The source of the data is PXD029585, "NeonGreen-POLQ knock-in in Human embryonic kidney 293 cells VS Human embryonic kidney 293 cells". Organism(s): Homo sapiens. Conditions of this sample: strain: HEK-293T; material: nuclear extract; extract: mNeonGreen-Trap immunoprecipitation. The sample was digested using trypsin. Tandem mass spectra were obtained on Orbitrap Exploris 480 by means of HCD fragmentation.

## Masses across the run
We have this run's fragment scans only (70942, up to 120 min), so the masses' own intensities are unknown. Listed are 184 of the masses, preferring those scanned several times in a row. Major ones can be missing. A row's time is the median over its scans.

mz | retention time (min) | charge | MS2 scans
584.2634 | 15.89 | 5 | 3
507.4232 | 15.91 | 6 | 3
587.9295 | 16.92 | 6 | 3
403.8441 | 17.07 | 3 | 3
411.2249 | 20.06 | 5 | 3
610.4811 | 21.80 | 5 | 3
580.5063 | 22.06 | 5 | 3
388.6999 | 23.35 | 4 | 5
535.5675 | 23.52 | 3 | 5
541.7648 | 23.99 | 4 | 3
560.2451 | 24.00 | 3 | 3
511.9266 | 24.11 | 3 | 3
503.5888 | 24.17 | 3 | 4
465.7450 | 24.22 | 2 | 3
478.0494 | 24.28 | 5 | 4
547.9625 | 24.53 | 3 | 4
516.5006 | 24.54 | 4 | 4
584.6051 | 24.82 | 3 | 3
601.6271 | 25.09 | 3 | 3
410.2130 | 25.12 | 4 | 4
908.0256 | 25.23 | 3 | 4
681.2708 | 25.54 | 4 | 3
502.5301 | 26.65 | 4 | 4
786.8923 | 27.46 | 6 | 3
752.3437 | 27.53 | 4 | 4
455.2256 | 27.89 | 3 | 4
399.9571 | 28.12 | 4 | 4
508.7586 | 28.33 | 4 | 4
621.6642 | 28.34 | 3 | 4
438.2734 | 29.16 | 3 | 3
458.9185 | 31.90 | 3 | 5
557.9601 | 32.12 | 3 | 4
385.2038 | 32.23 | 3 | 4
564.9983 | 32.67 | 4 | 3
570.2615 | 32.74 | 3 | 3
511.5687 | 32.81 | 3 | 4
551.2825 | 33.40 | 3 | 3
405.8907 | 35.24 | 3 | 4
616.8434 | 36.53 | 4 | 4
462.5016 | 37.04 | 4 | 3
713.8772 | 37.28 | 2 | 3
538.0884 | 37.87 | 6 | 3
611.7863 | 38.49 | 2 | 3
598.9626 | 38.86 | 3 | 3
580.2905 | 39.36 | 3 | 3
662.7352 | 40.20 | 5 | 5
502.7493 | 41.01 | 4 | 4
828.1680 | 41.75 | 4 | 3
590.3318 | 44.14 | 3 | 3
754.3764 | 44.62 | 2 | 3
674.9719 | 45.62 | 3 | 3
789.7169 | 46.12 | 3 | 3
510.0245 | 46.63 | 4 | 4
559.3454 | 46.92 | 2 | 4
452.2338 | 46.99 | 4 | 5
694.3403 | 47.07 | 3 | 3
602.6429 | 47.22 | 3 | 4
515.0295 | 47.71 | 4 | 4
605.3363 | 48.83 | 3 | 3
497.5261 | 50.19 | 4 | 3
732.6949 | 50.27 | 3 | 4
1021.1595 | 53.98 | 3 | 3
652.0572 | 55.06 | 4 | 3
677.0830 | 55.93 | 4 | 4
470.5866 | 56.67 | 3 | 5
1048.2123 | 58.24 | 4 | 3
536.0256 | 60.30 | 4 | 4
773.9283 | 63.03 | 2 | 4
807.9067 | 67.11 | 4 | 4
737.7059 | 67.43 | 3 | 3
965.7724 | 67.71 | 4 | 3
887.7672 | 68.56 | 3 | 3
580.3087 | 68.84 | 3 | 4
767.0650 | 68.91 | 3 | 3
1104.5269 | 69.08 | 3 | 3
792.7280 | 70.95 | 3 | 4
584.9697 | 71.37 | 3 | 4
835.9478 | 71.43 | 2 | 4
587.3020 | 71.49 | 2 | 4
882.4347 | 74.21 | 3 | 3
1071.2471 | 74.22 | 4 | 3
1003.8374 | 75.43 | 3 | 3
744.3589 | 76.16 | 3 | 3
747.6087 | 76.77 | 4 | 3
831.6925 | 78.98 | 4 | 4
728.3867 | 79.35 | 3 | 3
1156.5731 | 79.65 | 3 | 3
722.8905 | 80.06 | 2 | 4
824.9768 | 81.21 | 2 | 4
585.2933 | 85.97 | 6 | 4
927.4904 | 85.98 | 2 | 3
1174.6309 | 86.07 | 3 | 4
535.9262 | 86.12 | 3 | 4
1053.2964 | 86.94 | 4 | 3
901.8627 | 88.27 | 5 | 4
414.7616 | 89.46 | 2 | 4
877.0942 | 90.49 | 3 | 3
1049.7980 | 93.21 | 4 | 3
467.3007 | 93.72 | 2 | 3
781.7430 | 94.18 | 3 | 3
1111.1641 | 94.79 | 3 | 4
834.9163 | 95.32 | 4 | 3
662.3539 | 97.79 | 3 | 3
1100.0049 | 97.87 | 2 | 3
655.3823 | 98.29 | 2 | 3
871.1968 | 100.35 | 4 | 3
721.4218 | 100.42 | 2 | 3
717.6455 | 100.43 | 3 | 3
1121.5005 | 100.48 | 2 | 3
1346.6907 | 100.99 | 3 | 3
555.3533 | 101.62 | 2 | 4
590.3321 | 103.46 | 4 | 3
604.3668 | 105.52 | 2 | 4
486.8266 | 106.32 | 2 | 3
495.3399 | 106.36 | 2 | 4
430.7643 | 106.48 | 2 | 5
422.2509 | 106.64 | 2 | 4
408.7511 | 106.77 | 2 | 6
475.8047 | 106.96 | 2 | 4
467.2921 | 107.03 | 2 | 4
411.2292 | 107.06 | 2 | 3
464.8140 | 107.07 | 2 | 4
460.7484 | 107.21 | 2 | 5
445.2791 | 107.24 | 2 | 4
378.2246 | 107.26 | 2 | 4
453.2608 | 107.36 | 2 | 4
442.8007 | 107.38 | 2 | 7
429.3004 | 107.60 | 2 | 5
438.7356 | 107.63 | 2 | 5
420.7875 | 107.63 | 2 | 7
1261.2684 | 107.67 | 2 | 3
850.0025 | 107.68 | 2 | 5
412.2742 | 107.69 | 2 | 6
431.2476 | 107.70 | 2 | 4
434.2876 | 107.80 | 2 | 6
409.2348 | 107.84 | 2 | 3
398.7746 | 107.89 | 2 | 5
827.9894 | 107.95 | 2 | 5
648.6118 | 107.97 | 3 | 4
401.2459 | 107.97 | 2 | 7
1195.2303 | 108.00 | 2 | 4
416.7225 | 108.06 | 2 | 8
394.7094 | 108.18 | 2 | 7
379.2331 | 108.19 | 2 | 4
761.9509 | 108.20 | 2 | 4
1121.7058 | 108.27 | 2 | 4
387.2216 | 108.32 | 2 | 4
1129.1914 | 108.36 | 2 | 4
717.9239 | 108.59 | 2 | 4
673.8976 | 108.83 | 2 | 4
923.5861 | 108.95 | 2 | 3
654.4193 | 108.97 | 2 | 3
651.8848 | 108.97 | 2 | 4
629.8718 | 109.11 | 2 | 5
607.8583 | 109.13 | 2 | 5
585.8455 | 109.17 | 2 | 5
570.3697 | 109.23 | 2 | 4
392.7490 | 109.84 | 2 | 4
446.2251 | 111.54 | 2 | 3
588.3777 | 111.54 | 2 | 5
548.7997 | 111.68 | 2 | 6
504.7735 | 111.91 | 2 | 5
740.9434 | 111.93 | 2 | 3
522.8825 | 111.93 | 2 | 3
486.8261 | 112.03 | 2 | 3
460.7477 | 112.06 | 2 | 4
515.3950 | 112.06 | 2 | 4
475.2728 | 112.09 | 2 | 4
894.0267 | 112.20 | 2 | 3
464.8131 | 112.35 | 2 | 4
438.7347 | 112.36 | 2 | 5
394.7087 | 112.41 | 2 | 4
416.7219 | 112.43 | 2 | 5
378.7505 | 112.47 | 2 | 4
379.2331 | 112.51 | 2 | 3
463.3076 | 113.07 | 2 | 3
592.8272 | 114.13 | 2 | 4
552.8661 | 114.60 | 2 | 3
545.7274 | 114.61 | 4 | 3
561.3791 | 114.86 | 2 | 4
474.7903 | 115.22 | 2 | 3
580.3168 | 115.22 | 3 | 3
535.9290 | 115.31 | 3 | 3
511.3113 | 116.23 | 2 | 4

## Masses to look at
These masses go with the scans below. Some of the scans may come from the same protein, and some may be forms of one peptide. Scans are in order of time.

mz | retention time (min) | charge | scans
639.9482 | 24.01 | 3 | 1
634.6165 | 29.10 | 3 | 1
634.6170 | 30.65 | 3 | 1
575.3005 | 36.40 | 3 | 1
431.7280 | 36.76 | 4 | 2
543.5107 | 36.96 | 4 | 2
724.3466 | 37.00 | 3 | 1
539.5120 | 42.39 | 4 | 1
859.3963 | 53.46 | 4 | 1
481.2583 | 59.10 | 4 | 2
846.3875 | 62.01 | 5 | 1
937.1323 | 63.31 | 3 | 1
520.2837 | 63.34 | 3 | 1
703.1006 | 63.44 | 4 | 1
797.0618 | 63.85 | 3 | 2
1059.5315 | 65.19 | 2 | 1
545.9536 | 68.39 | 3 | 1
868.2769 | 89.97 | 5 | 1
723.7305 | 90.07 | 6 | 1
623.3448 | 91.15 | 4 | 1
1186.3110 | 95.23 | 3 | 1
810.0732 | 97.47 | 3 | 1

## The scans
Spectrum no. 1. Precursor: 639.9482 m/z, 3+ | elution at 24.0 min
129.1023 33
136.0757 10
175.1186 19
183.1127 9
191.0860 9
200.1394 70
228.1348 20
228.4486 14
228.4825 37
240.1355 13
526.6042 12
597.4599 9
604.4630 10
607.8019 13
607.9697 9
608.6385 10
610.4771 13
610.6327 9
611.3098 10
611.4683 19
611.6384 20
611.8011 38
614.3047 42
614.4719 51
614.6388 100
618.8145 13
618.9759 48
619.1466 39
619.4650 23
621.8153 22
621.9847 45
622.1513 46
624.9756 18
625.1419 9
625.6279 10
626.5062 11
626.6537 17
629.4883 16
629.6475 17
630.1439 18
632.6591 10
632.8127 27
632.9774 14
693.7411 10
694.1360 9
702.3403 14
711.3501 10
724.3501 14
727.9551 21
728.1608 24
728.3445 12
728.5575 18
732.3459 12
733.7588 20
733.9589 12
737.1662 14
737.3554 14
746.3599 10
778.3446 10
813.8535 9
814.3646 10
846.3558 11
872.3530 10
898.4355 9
Suggested sequence: NLASEKQQM[Oxidation]GADGM[Oxidation]YDK [toss-up, 60%]
Source protein: Paired box protein Pax-6 (PAX6, P26367), if the peptide is right
Peak annotations:
  129.10 y1-18
  136.08 Imm-Y
  200.14 a2
  228.13 b2
  872.35 y8

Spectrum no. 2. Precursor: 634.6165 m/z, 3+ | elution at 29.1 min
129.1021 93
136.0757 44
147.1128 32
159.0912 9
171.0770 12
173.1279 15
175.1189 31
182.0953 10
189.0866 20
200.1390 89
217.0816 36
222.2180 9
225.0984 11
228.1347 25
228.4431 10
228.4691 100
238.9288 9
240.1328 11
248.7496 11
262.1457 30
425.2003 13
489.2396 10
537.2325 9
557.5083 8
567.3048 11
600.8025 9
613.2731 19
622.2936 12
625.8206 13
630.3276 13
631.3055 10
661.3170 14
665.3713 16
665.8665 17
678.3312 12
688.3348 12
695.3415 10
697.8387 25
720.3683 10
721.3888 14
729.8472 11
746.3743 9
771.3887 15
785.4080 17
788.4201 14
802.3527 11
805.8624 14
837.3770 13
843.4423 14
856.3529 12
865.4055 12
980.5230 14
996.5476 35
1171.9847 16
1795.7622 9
Suggested sequence: NLASEKQQM[Oxidation]GADGMYDK [very likely, 90%]
Source protein: Paired box protein Pax-6 (PAX6, P26367)
Peak annotations:
  129.10 y1-18
  136.08 Imm-Y
  147.11 y1
  200.14 a2
  228.13 b2
  425.20 y3
  613.27 y5
  771.39 b7
  802.35 y14^2+
  856.35 y8

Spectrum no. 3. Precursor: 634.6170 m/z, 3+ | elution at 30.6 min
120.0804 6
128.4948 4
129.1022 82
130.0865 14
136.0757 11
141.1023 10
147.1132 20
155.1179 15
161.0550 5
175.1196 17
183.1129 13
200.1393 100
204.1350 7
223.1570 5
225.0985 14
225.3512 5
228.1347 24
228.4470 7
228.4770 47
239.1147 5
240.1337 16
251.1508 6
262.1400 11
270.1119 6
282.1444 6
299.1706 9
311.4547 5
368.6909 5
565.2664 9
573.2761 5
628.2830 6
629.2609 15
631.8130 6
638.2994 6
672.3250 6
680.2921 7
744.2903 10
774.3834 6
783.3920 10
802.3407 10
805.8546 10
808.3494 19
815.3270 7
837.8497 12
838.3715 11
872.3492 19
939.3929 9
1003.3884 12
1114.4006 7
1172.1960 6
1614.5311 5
The same precursor as scan 2, but 2 min later. A modification may sit on another residue here, which would move the fragments between the two sites. Recurring here: scan 2's b2, y1 and y14^2+.
Suggested sequence: NLASEKQQMGADGM[Oxidation]YDK [near certain, 99%]
Source protein: Paired box protein Pax-6 (PAX6, P26367)
Peak annotations:
  129.10 y1-18
  130.09 y1-17
  136.08 Imm-Y
  147.11 y1
  200.14 a2
  228.13 b2
  262.14 y2
  282.14 b3-17
  299.17 b3
  565.27 y5-64
  629.26 y5
  680.29 y6-64
  744.29 y6
  802.34 y14^2+
  808.35 y8-64
  815.33 y7
  872.35 y8
  939.39 y9-64
  1003.39 y9

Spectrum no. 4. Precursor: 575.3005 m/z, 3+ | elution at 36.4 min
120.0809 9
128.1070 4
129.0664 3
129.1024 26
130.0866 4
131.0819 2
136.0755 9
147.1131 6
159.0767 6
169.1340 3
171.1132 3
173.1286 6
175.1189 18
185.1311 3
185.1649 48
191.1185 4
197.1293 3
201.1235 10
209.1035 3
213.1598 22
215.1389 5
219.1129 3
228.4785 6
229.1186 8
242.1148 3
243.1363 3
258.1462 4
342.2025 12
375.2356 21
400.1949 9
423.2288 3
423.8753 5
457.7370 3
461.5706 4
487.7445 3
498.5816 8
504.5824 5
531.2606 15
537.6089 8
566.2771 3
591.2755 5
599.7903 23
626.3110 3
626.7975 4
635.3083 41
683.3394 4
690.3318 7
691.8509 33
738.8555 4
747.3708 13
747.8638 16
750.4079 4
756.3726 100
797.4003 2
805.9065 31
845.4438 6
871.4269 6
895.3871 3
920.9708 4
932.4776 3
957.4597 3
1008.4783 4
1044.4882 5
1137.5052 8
Suggested sequence: IVELAHSGARPCDISR [near certain, 99%]
Source protein: Paired box protein Pax-6 (PAX6, P26367)
Peak annotations:
  129.07 int(GA)
  173.13 int(IS-28)
  175.12 y1
  185.16 a2
  201.12 int(IS)
  209.10 int(AH)
  213.16 b2
  229.12 int(VE)
  342.20 b3
  375.24 y3
  461.57 y13^3+
  487.74 y9^2+
  504.58 y14^3+
  531.26 y10^2+
  537.61 y15^3+
  591.28 y11-17^2+
  599.79 y11^2+
  626.80 y12-17^2+
  635.31 y12^2+
  683.34 y13-17^2+
  691.85 y13^2+
  747.37 y14-18^2+
  747.86 y14-17^2+
  750.41 b7
  756.37 y14^2+
  797.40 y15-17^2+
  805.91 y15^2+
  957.46 y9-17
  1044.49 y10-17

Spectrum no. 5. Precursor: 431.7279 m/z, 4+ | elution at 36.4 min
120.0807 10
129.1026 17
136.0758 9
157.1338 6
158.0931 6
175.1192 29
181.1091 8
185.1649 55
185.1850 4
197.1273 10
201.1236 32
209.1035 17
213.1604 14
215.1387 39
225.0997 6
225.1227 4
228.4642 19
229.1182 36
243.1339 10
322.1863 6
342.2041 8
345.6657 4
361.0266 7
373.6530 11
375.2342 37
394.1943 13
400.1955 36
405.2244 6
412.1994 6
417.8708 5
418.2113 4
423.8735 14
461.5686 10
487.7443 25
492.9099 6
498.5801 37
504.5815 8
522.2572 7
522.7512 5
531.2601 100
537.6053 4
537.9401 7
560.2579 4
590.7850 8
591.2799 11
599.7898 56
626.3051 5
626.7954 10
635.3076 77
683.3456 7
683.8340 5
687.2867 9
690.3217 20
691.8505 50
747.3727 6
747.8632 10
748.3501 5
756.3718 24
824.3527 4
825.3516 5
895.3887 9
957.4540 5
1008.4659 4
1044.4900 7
The same neutral mass as scan 4, in a different charge state and at about the same time. The peaks in common include that scan's y10^2+, y11^2+, y12^2+, y13^2+, y13^3+, y14^2+, y14^3+ and y15^3+.
Suggested sequence: IVELAHSGARPCDISR [near certain, 99%]
Source protein: Paired box protein Pax-6 (PAX6, P26367)
Peak annotations:
  158.09 y1-17
  175.12 y1
  181.11 int(AH-28)
  185.16 a2
  201.12 int(IS)
  209.10 int(AH)
  213.16 b2
  215.14 int(EL-28)
  225.10 int(HS)
  225.12 int(EL-18)
  229.12 int(VE)
  243.13 int(EL)
  322.19 int(LAH)
  342.20 b3
  345.67 y6^2+
  375.23 y3
  400.20 y11^3+
  423.87 y12^3+
  461.57 y13^3+
  487.74 y9^2+
  504.58 y14^3+
  522.26 y10-18^2+
  522.75 y10-17^2+
  531.26 y10^2+
  537.61 y15^3+
  590.79 y11-18^2+
  591.28 y11-17^2+
  599.79 y11^2+
  626.31 y12-18^2+
  626.80 y12-17^2+
  635.31 y12^2+
  690.32 y6
  691.85 y13^2+
  747.37 y14-18^2+
  747.86 y14-17^2+
  756.37 y14^2+
  957.45 y9-17
  1044.49 y10-17

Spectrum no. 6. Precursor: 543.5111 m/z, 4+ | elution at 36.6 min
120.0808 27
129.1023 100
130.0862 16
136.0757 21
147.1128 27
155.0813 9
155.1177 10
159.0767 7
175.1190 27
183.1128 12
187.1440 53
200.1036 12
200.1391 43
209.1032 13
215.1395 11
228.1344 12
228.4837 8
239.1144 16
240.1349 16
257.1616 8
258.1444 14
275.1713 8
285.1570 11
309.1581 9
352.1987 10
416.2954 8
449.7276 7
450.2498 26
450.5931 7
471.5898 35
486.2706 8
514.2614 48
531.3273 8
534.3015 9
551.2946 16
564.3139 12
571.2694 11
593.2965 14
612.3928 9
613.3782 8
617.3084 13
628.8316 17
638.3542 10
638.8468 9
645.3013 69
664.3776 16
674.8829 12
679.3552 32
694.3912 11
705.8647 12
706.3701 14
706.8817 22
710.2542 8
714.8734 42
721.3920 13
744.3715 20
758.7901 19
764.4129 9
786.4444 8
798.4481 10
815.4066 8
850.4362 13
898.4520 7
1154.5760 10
Against scan 3, the neutral mass is about 269.19 Da heavier. The peaks in common include scan 3's b2. Moved by the same mass: that scan's y1 to 416.30 (y3 here), y2 to 531.33 (y4 here), y5 to 898.45 (y7 here).
Suggested sequence: NLASEKQQMGADGM[Oxidation]YDKLR [very likely, 90%]
Source protein: Paired box protein Pax-6 (PAX6, P26367)
Peak annotations:
  136.08 Imm-Y
  175.12 y1
  200.14 a2
  228.13 b2
  257.16 y4-18^2+
  416.30 y3
  449.73 y7^2+
  531.33 y4
  571.27 y10^2+
  694.39 y5
  898.45 y7
Probable second peptide in the scan: TLHAQIIEKDAM[Oxidation]IK, 3+, precursor 542.97. Ions: y1 147.11, b2 215.14, b3 352.20, b5 551.29, y5 593.30, b6 664.38, y6 721.39, y7 850.44

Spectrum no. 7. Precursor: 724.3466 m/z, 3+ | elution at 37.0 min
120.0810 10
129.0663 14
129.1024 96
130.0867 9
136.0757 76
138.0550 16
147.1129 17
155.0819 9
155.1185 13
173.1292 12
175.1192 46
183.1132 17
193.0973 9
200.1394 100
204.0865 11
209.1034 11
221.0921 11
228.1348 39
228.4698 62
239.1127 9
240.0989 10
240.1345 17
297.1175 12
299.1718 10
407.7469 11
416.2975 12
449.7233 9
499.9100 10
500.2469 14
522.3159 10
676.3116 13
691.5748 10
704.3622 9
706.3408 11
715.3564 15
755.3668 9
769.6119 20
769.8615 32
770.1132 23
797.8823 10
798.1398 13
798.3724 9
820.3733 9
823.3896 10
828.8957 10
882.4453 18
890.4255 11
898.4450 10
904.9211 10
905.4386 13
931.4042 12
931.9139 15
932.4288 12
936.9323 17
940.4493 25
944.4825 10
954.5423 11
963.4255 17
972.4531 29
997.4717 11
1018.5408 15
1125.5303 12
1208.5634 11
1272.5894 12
Same neutral mass as scan 6, in a different charge state and at about the same time. A modification may sit on another residue here, which would move the fragments between the two sites. Shared peaks include scan 6's b2, y1 and y3.
Suggested sequence: NLASEKQQM[Oxidation]GADGMYDKLR [very likely, 95%]
Source protein: Paired box protein Pax-6 (PAX6, P26367)
Peak annotations:
  136.08 Imm-Y
  175.12 y1
  200.14 a2
  228.13 b2
  299.17 b3
  416.30 y3
  820.37 y14-17^2+
  828.90 y14^2+
  882.45 y7
  936.93 y16^2+
  940.45 y17-64^2+
  972.45 y17^2+
  997.47 y8
  1125.53 y10

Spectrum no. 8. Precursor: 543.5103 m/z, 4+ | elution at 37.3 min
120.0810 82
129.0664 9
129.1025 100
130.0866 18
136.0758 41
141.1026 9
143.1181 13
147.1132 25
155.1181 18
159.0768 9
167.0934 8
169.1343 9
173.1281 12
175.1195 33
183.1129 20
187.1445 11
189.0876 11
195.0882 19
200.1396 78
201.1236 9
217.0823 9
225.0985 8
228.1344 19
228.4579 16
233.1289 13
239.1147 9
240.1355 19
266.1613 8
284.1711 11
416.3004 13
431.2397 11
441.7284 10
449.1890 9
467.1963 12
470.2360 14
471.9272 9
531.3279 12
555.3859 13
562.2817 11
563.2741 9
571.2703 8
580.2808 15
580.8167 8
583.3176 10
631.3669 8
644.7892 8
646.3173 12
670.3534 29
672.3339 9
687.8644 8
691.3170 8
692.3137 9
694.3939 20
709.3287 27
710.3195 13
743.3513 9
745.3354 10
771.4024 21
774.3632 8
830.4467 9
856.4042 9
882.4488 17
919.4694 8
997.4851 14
The same precursor as scan 6. A modification may sit on another residue here, which would move the fragments between the two sites. Shared peaks include that scan's b2, y1, y3, y4 and y5.
Suggested sequence: NLASEKQQM[Oxidation]GADGMYDKLR [near certain, 99%]
Source protein: Paired box protein Pax-6 (PAX6, P26367)
Peak annotations:
  136.08 Imm-Y
  175.12 y1
  200.14 a2
  228.13 b2
  266.16 y4^2+
  416.30 y3
  441.73 y7^2+
  531.33 y4
  563.27 y10^2+
  692.31 y12-17^2+
  694.39 y5
  771.40 b7
  882.45 y7
  997.49 y8
Probable second peptide in the scan: GHNGTIEFTSLDAHK, 3+, precursor 542.93. Ions: y1 147.11, b2 195.09, y2 284.17, y4 470.24, y5 583.32, y6 670.35, b7 709.33

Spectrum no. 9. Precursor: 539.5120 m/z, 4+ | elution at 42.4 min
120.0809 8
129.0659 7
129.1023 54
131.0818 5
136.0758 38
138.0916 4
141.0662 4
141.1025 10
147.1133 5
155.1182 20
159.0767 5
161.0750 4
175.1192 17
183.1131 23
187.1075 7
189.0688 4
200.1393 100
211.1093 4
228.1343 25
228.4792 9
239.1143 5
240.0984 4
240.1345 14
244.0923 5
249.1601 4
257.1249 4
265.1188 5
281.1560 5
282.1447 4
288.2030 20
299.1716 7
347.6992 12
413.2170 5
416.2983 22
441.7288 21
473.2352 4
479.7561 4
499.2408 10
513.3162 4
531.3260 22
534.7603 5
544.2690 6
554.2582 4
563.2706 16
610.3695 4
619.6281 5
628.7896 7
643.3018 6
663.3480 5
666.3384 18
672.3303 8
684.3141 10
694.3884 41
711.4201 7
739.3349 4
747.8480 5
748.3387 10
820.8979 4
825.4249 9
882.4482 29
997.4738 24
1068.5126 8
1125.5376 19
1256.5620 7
Relative to scan 8, the neutral mass is about 15.99 Da lighter. The peaks in common include scan 8's y1, y3, y4, y5, y7, y7^2+, y8 and y10^2+.
Suggested sequence: NLASEKQQMGADGMYDKLR [near certain, 99%]
Source protein: Paired box protein Pax-6 (PAX6, P26367)
Peak annotations:
  129.07 int(GA)
  131.08 int(AS-28)
  136.08 Imm-Y
  141.07 int(AS-18)
  159.08 int(AS)
  161.08 int(MG-28)
  175.12 y1
  189.07 int(MG)
  200.14 a2
  211.11 b2-17
  228.13 b2
  244.09 int(GAD)
  257.12 int(QQ)
  282.14 b3-17
  288.20 y2
  299.17 b3
  347.70 y5^2+
  413.22 y6^2+
  416.30 y3
  441.73 y7^2+
  473.24 int(SEKQ)
  499.24 y8^2+
  513.32 y4-18
  531.33 y4
  534.76 y9^2+
  544.27 b10^2+
  563.27 y10^2+
  619.63 y16^3+
  628.79 y11^2+
  643.30 y17^3+
  684.31 y12-17^2+
  694.39 y5
  747.85 y13-18^2+
  748.34 y13-17^2+
  820.90 y14^2+
  825.42 y6
  882.45 y7
  997.47 y8
  1068.51 y9
  1125.54 y10
  1256.56 y11

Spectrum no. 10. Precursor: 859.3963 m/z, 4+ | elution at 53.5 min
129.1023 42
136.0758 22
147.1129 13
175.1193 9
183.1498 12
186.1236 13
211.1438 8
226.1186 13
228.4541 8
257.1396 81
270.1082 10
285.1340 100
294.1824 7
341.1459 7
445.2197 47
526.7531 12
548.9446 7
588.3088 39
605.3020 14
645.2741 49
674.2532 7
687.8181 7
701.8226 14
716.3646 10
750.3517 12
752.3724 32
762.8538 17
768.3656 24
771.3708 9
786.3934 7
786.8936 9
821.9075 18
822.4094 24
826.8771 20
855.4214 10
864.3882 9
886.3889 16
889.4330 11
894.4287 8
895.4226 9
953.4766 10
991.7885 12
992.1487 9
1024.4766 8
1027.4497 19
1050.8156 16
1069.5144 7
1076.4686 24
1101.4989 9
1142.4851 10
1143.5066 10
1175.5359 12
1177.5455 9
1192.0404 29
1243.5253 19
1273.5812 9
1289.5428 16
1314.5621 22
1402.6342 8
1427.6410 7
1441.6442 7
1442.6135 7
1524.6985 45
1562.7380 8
Suggested sequence: HFPEAGIHYPDSTTGDGKPLATDYNGNCSLEK [very likely, 90%]
Source protein: NADH dehydrogenase [ubiquinone] 1 alpha subcomplex subunit 10, mitochondrial (NDUFA10, O95299)
Peak annotations:
  129.10 y1-18
  136.08 Imm-Y
  147.11 y1
  183.15 int(PL-28)
  186.12 int(GK)
  211.14 int(PL)
  257.14 a2
  285.13 b2
  445.22 b8^2+
  526.75 b9^2+
  605.30 int(PEAGIH)
  750.35 y7
  752.37 b7
  762.85 y14^2+
  864.39 y8
  889.43 b8
  1027.45 y9
  1050.82 y30^3+
  1142.49 y10
  1143.51 y22^2+
  1192.04 y23^2+
  1243.53 y11
  1273.58 y24^2+
  1314.56 y12
  1427.64 y13
  1524.70 y14

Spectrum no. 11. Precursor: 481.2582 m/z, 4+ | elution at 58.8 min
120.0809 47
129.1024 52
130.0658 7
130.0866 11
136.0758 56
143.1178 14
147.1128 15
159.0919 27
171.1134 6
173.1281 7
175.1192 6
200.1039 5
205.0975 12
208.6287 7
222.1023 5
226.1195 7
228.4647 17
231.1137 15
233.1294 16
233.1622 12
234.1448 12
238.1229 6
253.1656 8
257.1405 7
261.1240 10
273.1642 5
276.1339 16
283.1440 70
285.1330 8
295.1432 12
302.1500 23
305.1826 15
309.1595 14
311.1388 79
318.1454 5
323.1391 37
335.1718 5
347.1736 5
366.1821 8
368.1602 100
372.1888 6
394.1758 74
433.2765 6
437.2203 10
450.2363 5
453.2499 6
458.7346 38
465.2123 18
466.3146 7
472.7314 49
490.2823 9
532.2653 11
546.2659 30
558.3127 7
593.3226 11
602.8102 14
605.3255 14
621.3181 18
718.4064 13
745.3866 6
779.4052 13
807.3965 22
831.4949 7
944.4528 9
Suggested sequence: LRYGMWHFLLGDKASK [near certain, 99%]
Source protein: NADH dehydrogenase [ubiquinone] 1 alpha subcomplex subunit 10, mitochondrial (NDUFA10, O95299)
Peak annotations:
  120.08 Imm-F
  129.10 y1-18
  130.09 y1-17
  136.08 Imm-Y
  147.11 y1
  159.09 Imm-W
  208.63 y4-17^2+
  234.14 y2
  253.17 b2-17
  305.18 y3
  372.19 int(GDKA)
  433.28 y4
  472.73 b7^2+
  490.28 b4
  546.27 b8^2+
  558.31 y10^2+
  593.32 a5
  602.81 b9^2+
  605.33 y6
  621.32 b5
  718.41 y7
  779.41 a6
  807.40 b6
  831.49 y8
  944.45 b7

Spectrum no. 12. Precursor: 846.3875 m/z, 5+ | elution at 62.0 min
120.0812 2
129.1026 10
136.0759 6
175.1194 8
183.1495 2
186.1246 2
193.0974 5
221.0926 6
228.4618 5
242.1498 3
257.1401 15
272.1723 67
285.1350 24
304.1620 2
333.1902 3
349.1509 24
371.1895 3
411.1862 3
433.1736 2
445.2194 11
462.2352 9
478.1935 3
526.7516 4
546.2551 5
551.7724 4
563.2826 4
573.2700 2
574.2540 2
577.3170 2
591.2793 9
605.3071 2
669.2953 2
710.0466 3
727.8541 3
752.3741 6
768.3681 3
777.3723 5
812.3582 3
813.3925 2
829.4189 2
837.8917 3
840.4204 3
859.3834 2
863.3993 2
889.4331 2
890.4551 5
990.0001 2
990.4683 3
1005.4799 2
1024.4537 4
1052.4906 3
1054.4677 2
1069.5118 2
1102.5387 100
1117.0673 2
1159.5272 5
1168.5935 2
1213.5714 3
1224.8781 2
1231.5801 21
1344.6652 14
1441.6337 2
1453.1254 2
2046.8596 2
Against scan 10, the neutral mass is about 793.35 Da heavier. Shared peaks include that scan's b2, b7, b8, b8^2+ and b9^2+. Shifted by that mass, divided by the ion's charge: that scan's y14^2+ to 1159.53 (y20^2+ here).
Suggested sequence: HFPEAGIHYPDSTTGDGKPLATDYNGNCSLEKFYDDPR [very likely, 90%]
Source protein: NADH dehydrogenase [ubiquinone] 1 alpha subcomplex subunit 10, mitochondrial (NDUFA10, O95299)
Peak annotations:
  120.08 Imm-F
  136.08 Imm-Y
  175.12 y1
  242.15 int(AGI)
  257.14 a2
  272.17 y2
  285.14 b2
  433.17 int(CSLE)
  445.22 b8^2+
  526.75 b9^2+
  605.31 int(PEAGIH)
  752.37 b7
  812.36 y6
  889.43 b8
  1052.49 b9
  1159.53 y20^2+
Probable second peptide in the scan: GYQLEPDLSEEVSAR, 2+, precursor 846.91. Ions: b2 221.09, y3 333.19, b3 349.15, b4 462.24, b5 591.28, y7 777.37, y8 890.46, y9 1005.48, y10 1102.54, y11 1231.58, y12 1344.67

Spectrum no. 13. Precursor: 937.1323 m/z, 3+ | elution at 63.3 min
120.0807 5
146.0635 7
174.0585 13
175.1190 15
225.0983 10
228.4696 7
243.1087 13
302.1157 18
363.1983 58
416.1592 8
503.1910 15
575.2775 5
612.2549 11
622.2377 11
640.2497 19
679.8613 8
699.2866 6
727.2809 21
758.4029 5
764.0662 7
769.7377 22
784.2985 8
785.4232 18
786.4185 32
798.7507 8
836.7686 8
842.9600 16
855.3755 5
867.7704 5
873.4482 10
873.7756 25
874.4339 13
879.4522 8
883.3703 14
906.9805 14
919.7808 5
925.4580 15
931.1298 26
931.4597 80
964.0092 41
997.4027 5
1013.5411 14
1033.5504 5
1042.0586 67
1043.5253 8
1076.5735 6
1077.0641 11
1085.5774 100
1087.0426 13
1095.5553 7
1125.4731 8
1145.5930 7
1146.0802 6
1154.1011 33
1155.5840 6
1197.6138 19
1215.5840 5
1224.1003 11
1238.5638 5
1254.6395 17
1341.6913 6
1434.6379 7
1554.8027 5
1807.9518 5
Suggested sequence: [Acetyl]-MQNSHSGVNQLGGVFVNGRPLPDSTR [near certain, 99%]
Source protein: Paired box protein Pax-6 (PAX6, P26367)
Peak annotations:
  120.08 Imm-F
  146.06 a1
  174.06 b1
  175.12 y1
  225.10 int(SH)
  243.11 int(QN)
  302.12 b2
  363.20 y3
  416.16 b3
  503.19 b4
  575.28 y5
  612.25 a5
  622.24 b5-18
  640.25 b5
  679.86 y12^2+
  699.29 a6
  727.28 b6
  784.30 b7
  785.42 y7
  786.42 y15^2+
  798.75 y23^3+
  842.96 y16^2+
  855.38 a8
  879.45 y25^3+
  883.37 b8
  906.98 y17^2+
  931.13 p-18^3+
  931.46 p-17^3+
  964.01 y18^2+
  997.40 b9
  1013.54 y19^2+
  1033.55 y20-17^2+
  1042.06 y20^2+
  1076.57 y21-18^2+
  1077.06 y21-17^2+
  1085.58 y21^2+
  1095.56 y10-17
  1125.47 b10
  1145.59 y22-17^2+
  1154.10 y22^2+
  1197.61 y23^2+
  1215.58 b23-17^2+
  1224.10 b23^2+
  1238.56 b11
  1254.64 y24^2+
  1341.69 y12-17
  1434.64 b14-17
  1554.80 y15-17

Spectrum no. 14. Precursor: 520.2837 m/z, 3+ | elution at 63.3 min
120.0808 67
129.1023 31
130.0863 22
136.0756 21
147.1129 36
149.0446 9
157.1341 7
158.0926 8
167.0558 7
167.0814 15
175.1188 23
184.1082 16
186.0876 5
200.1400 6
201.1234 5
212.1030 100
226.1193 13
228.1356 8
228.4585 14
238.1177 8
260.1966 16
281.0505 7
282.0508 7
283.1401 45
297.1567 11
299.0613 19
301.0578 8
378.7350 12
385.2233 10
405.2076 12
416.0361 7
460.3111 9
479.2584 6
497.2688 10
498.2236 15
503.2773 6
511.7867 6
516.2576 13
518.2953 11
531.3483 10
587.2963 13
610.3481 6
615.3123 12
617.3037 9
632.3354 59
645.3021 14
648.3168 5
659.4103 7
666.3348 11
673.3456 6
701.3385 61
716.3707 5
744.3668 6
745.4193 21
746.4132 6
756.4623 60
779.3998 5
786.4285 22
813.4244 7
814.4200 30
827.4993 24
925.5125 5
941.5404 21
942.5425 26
Suggested sequence: RVEMANLLNLTER [near certain, 99%]
Source protein: Homeobox protein Hox-A3 (HOXA3, O43365) (or a close relative)
Peak annotations:
  120.08 b2-17^2+
  158.09 y1-17
  175.12 y1
  184.11 b3-18^2+
  385.22 b3
  405.21 y3
  516.26 b4
  518.30 y4
  587.30 b5
  615.31 y5-17
  632.34 y5
  673.35 a6
  701.34 b6
  745.42 y6
  786.43 a7
  814.42 b7

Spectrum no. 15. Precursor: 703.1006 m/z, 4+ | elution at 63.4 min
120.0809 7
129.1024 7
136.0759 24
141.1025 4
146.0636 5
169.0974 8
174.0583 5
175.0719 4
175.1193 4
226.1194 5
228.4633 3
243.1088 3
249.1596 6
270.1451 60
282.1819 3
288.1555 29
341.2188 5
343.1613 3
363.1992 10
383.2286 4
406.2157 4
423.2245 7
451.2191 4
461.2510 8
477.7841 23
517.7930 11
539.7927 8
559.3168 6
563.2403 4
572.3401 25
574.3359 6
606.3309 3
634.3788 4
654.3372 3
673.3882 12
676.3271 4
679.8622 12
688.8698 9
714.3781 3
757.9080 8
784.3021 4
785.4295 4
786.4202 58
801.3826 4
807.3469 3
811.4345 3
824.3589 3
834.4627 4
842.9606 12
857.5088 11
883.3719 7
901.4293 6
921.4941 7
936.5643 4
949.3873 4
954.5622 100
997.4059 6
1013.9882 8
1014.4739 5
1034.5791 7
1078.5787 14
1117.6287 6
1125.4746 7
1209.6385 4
Same neutral mass as scan 13, at another charge and at about the same time. The peaks in common include scan 13's b7, b8, b10, y1, y3, y12^2+, y15^2+ and y16^2+.
Suggested sequence: [Acetyl]-MQNSHSGVNQLGGVFVNGRPLPDSTR [very likely, 90%]
Source protein: Paired box protein Pax-6 (PAX6, P26367)
Peak annotations:
  120.08 Imm-F
  146.06 a1
  174.06 b1
  175.12 y1
  363.20 y3
  423.22 int(PLPD)
  563.24 b10^2+
  606.33 y11^2+
  679.86 y12^2+
  757.91 y14^2+
  784.30 b7
  786.42 y15^2+
  842.96 y16^2+
  883.37 b8
  1125.47 b10
Probable second peptide in the scan: KPGYHAPVALLNDIPQSTEQYDPFAEHRPPK, 5+, precursor 703.96. Ions: y3 341.22, y5 634.38, b6 654.34, y7 834.46, b9 921.49, b10 1034.58, y9 1078.58

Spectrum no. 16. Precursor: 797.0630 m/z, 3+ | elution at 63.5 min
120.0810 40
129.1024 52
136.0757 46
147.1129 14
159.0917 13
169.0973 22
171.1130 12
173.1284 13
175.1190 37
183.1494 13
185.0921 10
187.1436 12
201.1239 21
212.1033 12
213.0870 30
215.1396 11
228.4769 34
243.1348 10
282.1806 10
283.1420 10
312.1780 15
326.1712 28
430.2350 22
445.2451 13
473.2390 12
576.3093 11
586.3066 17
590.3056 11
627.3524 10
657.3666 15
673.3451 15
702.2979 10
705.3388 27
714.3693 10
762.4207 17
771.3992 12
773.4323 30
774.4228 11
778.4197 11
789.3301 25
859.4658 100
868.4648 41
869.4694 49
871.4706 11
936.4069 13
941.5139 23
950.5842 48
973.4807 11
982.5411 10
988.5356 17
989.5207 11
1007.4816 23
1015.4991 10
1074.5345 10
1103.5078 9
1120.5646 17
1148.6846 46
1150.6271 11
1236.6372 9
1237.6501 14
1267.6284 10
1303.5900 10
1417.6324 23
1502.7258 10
Suggested sequence: DRLLSEGVCTNDNIPSVSSINR [very likely, 90%]
Source protein: Paired box protein Pax-6 (PAX6, P26367)
Peak annotations:
  175.12 y1
  430.24 y8^2+
  576.31 y5
  657.37 y6-18
  714.37 b6
  762.42 y7
  771.40 b7
  859.47 y8
  973.48 b9
  1074.53 b10
  1303.59 b12
  1417.63 b13

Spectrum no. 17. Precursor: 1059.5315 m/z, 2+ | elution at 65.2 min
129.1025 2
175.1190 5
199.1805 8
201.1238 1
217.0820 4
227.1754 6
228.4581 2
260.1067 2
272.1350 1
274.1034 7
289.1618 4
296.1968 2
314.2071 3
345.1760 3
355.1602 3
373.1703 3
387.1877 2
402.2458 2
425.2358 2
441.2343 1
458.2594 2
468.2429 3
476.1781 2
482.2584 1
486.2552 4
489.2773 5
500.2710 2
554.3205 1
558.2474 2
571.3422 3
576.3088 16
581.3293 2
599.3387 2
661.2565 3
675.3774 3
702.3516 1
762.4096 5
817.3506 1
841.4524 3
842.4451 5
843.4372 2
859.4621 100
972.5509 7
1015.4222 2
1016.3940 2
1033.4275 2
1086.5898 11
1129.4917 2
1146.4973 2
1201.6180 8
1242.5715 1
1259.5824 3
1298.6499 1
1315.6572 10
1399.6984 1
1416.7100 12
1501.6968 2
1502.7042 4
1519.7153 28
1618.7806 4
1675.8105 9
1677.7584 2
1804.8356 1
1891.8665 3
Compared with scan 16, this peptide measures about 271.12 Da lighter. Shared peaks include scan 16's y1, y5, y7 and y8. Shifted by that mass: scan 16's b7 to 500.27 (b5 here), b9 to 702.35 (b7 here).
Suggested sequence: LLSEGVCTNDNIPSVSSINR [near certain, 99%]
Source protein: Paired box protein Pax-6 (PAX6, P26367)
Peak annotations:
  175.12 y1
  199.18 a2
  201.12 int(LS)
  217.08 int(SE)
  227.18 b2
  260.11 int(GVC)
  272.14 y2-17
  274.10 int(SEG)
  289.16 y2
  296.20 b3-18
  314.21 b3
  373.17 int(SEGV)
  387.19 int(LSEG)
  402.25 y3
  425.24 b4-18
  482.26 b5-18
  489.28 y4
  500.27 b5
  571.34 a6
  576.31 y5
  581.33 b6-18
  599.34 b6
  675.38 y6
  702.35 b7
  762.41 y7
  841.45 y8-18
  859.46 y8
  972.55 y9
  1086.59 y10
  1129.49 b11-17
  1201.62 y11
  1242.57 b12-17
  1259.58 b12
  1315.66 y12
  1416.71 y13
  1501.70 y14-18
  1519.72 y14
  1618.78 y15
  1675.81 y16
  1804.84 y17
  1891.87 y18

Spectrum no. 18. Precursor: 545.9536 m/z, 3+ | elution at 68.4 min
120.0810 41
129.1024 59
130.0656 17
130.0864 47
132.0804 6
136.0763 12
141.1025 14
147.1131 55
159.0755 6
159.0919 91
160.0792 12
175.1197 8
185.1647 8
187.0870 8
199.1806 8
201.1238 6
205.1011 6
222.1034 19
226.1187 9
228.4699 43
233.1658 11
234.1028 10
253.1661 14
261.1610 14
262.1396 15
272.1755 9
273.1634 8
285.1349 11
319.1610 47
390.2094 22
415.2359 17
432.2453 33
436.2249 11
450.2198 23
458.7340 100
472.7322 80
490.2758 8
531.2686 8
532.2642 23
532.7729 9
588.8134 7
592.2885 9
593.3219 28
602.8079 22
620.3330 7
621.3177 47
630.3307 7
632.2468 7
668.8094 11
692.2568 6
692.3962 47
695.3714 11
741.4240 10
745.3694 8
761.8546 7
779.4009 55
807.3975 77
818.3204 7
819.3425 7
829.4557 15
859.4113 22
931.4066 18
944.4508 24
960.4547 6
Against scan 11, the neutral mass is about 286.16 Da lighter. Shared peaks include that scan's b4, b5, b6, b7, b7^2+, b9^2+ and y1. Shifted by that mass, divided by the ion's charge: scan 11's y6 to 319.16 (y3 here), y7 to 432.25 (y4 here), y10^2+ to 415.24 (y7^2+ here).
Suggested sequence: LRYGMWHFLLGDK [near certain, 99%]
Source protein: NADH dehydrogenase [ubiquinone] 1 alpha subcomplex subunit 10, mitochondrial (NDUFA10, O95299)
Peak annotations:
  120.08 Imm-F
  129.10 y1-18
  130.09 y1-17
  136.08 Imm-Y
  147.11 y1
  159.09 Imm-W
  233.17 int(FL-28)
  253.17 b2-17
  261.16 int(FL)
  262.14 y2
  285.13 int(HF)
  319.16 y3
  415.24 y7^2+
  432.25 y4
  472.73 b7^2+
  490.28 b4
  593.32 a5
  602.81 b9^2+
  621.32 b5
  692.40 y6
  745.37 b12^2+
  779.40 a6
  807.40 b6
  829.46 y7
  944.45 b7

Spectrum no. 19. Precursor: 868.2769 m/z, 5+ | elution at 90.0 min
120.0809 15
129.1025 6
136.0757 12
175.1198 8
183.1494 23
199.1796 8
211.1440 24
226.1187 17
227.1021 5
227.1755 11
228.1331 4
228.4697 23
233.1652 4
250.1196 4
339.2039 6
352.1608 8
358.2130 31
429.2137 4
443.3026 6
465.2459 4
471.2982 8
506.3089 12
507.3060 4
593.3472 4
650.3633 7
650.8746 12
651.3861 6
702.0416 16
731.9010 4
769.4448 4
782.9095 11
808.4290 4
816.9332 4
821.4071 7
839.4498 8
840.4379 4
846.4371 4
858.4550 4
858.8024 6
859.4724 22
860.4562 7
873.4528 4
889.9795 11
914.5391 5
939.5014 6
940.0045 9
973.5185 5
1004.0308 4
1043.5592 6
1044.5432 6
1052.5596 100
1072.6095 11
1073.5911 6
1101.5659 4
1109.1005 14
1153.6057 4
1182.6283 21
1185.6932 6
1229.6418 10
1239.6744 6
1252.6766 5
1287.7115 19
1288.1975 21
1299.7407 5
Suggested sequence: LLVQDKFEVLNYTSIPIFLPEVTIGAHQTDRVLHQFR [very likely, 90%]
Source protein: NADH dehydrogenase [ubiquinone] 1 alpha subcomplex subunit 10, mitochondrial (NDUFA10, O95299)
Peak annotations:
  120.08 Imm-F
  136.08 Imm-Y
  175.12 y1
  183.15 int(IP-28)
  199.18 a2
  211.14 int(IP)
  227.10 int(PE)
  227.18 b2
  228.13 int(VQ)
  358.21 int(PIF)
  471.30 int(IPIF)
  593.35 b10^2+
  650.36 b11^2+
  702.04 y18^3+
  731.90 b12^2+
  782.91 y13^2+
  816.93 b14-18^2+
  839.45 y14^2+
  858.80 y22^3+
  889.98 y15^2+
  939.50 y16^2+
  940.00 y16^2+ M+1
  1004.03 y17^2+
  1043.56 y18-18^2+
  1052.56 y18^2+
  1072.61 b9
  1109.10 y19^2+
  1153.61 y9-18
  1182.63 y20^2+
  1185.69 b10
  1287.71 y22^2+
  1299.74 b11

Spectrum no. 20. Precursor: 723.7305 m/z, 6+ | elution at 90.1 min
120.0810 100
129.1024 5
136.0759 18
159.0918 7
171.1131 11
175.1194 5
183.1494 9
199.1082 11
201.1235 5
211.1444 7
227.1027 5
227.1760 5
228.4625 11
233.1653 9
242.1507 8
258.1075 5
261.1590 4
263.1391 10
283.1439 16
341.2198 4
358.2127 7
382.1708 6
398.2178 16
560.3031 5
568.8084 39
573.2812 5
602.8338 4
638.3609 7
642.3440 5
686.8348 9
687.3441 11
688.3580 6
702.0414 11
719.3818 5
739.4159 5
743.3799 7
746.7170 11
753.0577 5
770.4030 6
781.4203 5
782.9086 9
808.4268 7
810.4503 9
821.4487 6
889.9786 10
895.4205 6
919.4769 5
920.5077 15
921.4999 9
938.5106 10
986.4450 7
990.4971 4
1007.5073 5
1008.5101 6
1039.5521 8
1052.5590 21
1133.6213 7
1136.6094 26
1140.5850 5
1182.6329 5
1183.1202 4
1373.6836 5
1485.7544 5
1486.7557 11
The same neutral mass as scan 19, at another charge and at about the same time. Recurring here: scan 19's b2, y1, y13^2+, y15^2+, y18^2+, y18^3+ and y20^2+.
Suggested sequence: LLVQDKFEVLNYTSIPIFLPEVTIGAHQTDRVLHQFR [toss-up, 60%]
Source protein: NADH dehydrogenase [ubiquinone] 1 alpha subcomplex subunit 10, mitochondrial (NDUFA10, O95299), if the peptide is right
Peak annotations:
  120.08 Imm-F
  136.08 Imm-Y
  175.12 y1
  227.18 b2
  242.15 int(IGA)
  341.22 int(LVQ)
  358.21 int(PIF)
  702.04 y18^3+
  782.91 y13^2+
  889.98 y15^2+
  1052.56 y18^2+
  1182.63 y20^2+

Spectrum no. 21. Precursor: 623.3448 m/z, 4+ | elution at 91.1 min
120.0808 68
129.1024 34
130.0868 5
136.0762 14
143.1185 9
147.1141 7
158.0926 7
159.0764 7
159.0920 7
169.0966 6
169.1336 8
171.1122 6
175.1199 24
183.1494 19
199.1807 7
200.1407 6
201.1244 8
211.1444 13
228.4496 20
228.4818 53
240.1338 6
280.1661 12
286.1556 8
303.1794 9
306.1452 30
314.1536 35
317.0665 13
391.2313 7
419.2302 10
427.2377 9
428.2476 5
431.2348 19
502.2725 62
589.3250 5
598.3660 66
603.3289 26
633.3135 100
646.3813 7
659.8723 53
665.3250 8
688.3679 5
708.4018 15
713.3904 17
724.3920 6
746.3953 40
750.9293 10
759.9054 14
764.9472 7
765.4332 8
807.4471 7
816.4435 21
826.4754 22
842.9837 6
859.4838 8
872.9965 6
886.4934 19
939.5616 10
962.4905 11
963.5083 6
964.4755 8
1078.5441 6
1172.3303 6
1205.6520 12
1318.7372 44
Suggested sequence: LKDALLDHDLALPLCLLMAQQR [near certain, 99%]
Source protein: THO complex subunit 2 (THOC2, Q8NI27)
Peak annotations:
  158.09 y1-17
  175.12 y1
  183.15 int(LP-28)
  211.14 int(LP)
  286.16 y2-17
  303.18 y2
  314.15 int(PLC)
  427.24 int(LPLC)
  428.25 b4
  431.23 y3
  502.27 y4
  603.33 b11^2+
  633.31 y5
  659.87 b12^2+
  688.37 y18^3+
  708.40 b13^2+
  746.40 y6
  764.95 b14^2+
  807.45 b15-18^2+
  816.44 b15^2+
  859.48 y7
  873.00 b16^2+
  962.49 y8
  1205.65 b11
  1318.74 b12

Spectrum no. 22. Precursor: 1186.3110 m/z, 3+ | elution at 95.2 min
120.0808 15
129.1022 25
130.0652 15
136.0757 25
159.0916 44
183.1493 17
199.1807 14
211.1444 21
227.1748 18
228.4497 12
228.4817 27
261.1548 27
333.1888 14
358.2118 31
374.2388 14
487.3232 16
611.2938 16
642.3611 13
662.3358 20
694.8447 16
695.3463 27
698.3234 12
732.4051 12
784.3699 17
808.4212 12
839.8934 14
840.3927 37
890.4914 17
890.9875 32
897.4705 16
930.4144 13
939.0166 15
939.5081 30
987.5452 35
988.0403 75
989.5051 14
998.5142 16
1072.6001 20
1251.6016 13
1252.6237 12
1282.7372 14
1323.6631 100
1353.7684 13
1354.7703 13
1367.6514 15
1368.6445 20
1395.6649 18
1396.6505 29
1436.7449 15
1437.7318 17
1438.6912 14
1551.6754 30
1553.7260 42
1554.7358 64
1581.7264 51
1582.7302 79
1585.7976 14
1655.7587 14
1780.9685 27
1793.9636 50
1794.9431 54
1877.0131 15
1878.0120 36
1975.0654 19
Against scan 19, this peptide measures about 780.44 Da lighter. Recurring here: scan 19's b2 and b9. Moved by the same mass, divided by the ion's charge: that scan's y18^2+ to 662.34 (y12^2+ here).
Suggested sequence: LLVQDKFEVLNYTSIPIFLPEVTIGAHQTDR [very likely, 90%]
Source protein: NADH dehydrogenase [ubiquinone] 1 alpha subcomplex subunit 10, mitochondrial (NDUFA10, O95299)
Peak annotations:
  120.08 Imm-F
  136.08 Imm-Y
  199.18 a2
  227.17 b2
  358.21 int(PIF)
  662.34 y12^2+
  784.37 y7
  987.55 b17^2+
  988.04 b17^2+ M+1
  998.51 y9
  1072.60 b9
  1323.66 y12
  1436.74 y13
  1793.96 y16

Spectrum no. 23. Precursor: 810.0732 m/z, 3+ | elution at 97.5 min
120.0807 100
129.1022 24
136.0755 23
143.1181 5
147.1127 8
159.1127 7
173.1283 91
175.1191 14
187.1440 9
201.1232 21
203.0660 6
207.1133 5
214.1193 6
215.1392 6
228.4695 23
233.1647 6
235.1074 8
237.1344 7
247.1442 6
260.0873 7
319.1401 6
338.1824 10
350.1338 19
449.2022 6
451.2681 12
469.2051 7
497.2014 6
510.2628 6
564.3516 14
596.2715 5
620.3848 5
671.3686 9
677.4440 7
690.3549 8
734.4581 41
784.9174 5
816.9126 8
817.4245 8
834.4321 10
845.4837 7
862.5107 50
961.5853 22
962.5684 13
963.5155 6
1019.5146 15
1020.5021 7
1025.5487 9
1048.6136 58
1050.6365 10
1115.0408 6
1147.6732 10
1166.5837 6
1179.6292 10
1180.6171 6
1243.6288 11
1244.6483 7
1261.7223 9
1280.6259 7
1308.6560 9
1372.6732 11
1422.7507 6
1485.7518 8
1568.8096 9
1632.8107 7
Suggested sequence: SIFSDFVFLEAM[Oxidation]YNQGFIRK [very likely, 90%]
Source protein: NADH dehydrogenase [ubiquinone] 1 alpha subcomplex subunit 10, mitochondrial (NDUFA10, O95299)
Peak annotations:
  120.08 Imm-F
  129.10 y1-18
  136.08 Imm-Y
  147.11 y1
  173.13 a2
  201.12 b2
  350.13 int(FSD)
  449.20 int(SDFV)
  497.20 int(FSDF)
  620.38 y5
  784.92 y13-64^2+
  816.91 y13^2+
  1025.55 y8
  1179.63 y10-64
  1243.63 y10
  1372.67 y11
  1485.75 y12
  1632.81 y13
Probable second peptide in the scan: SDGIKGLYQGFNVSVQGIIIYR, 3+, precursor 809.77. Ions: y1 175.12, b2 203.07, b3 260.09, y2 338.18, y3 451.27, y4 564.35, b7 671.37, y6 734.46, b8 834.43, y7 862.51, y8 961.59, b10 1019.51, y9 1048.61, b11 1166.58, y11 1261.72, b12 1280.63

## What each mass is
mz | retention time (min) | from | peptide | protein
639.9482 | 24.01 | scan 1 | NLASEKQQM[Oxidation]GADGM[Oxidation]YDK (uncertain) | PAX6, if the peptide is right
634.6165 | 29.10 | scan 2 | NLASEKQQM[Oxidation]GADGMYDK | PAX6
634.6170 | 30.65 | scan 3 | NLASEKQQMGADGM[Oxidation]YDK | PAX6
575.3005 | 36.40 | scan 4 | IVELAHSGARPCDISR | PAX6
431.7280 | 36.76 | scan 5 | IVELAHSGARPCDISR | PAX6
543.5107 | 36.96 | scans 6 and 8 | NLASEKQQM[Oxidation]GADGMYDKLR | PAX6
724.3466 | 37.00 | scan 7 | NLASEKQQM[Oxidation]GADGMYDKLR | PAX6
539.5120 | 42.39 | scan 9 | NLASEKQQMGADGMYDKLR | PAX6
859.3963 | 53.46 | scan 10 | HFPEAGIHYPDSTTGDGKPLATDYNGNCSLEK | NDUFA10
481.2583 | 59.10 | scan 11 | LRYGMWHFLLGDKASK | NDUFA10
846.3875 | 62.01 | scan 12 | HFPEAGIHYPDSTTGDGKPLATDYNGNCSLEKFYDDPR | NDUFA10
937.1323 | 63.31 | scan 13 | [Acetyl]-MQNSHSGVNQLGGVFVNGRPLPDSTR | PAX6
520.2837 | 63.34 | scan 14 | RVEMANLLNLTER | HOXA3 (or a close relative)
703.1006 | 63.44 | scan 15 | [Acetyl]-MQNSHSGVNQLGGVFVNGRPLPDSTR | PAX6
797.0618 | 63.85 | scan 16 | DRLLSEGVCTNDNIPSVSSINR | PAX6
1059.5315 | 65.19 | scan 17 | LLSEGVCTNDNIPSVSSINR | PAX6
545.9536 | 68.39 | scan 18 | LRYGMWHFLLGDK | NDUFA10
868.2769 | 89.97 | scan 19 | LLVQDKFEVLNYTSIPIFLPEVTIGAHQTDRVLHQFR | NDUFA10
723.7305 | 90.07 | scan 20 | LLVQDKFEVLNYTSIPIFLPEVTIGAHQTDRVLHQFR (uncertain) | NDUFA10, if the peptide is right
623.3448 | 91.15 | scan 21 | LKDALLDHDLALPLCLLMAQQR | THOC2
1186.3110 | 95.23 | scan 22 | LLVQDKFEVLNYTSIPIFLPEVTIGAHQTDR | NDUFA10
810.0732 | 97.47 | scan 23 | SIFSDFVFLEAM[Oxidation]YNQGFIRK | NDUFA10

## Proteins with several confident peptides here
- Scans 2, 3, 4, 5, 6, 7, 8, 9, 13, 15, 16 and 17: 6 peptides of Paired box protein Pax-6 (PAX6, P26367). These scans cover residues 1-26, 29-44, 104-125 and 129-147 of its 422 residues. Scan 1 may belong here too.
- Scans 10, 11, 12, 18, 19, 22 and 23: 7 peptides of NADH dehydrogenase [ubiquinone] 1 alpha subcomplex subunit 10, mitochondrial (NDUFA10, O95299). These scans cover residues 36-51, 85-122, 162-181 and 296-332 of its 355 residues. Scan 20 may belong here too.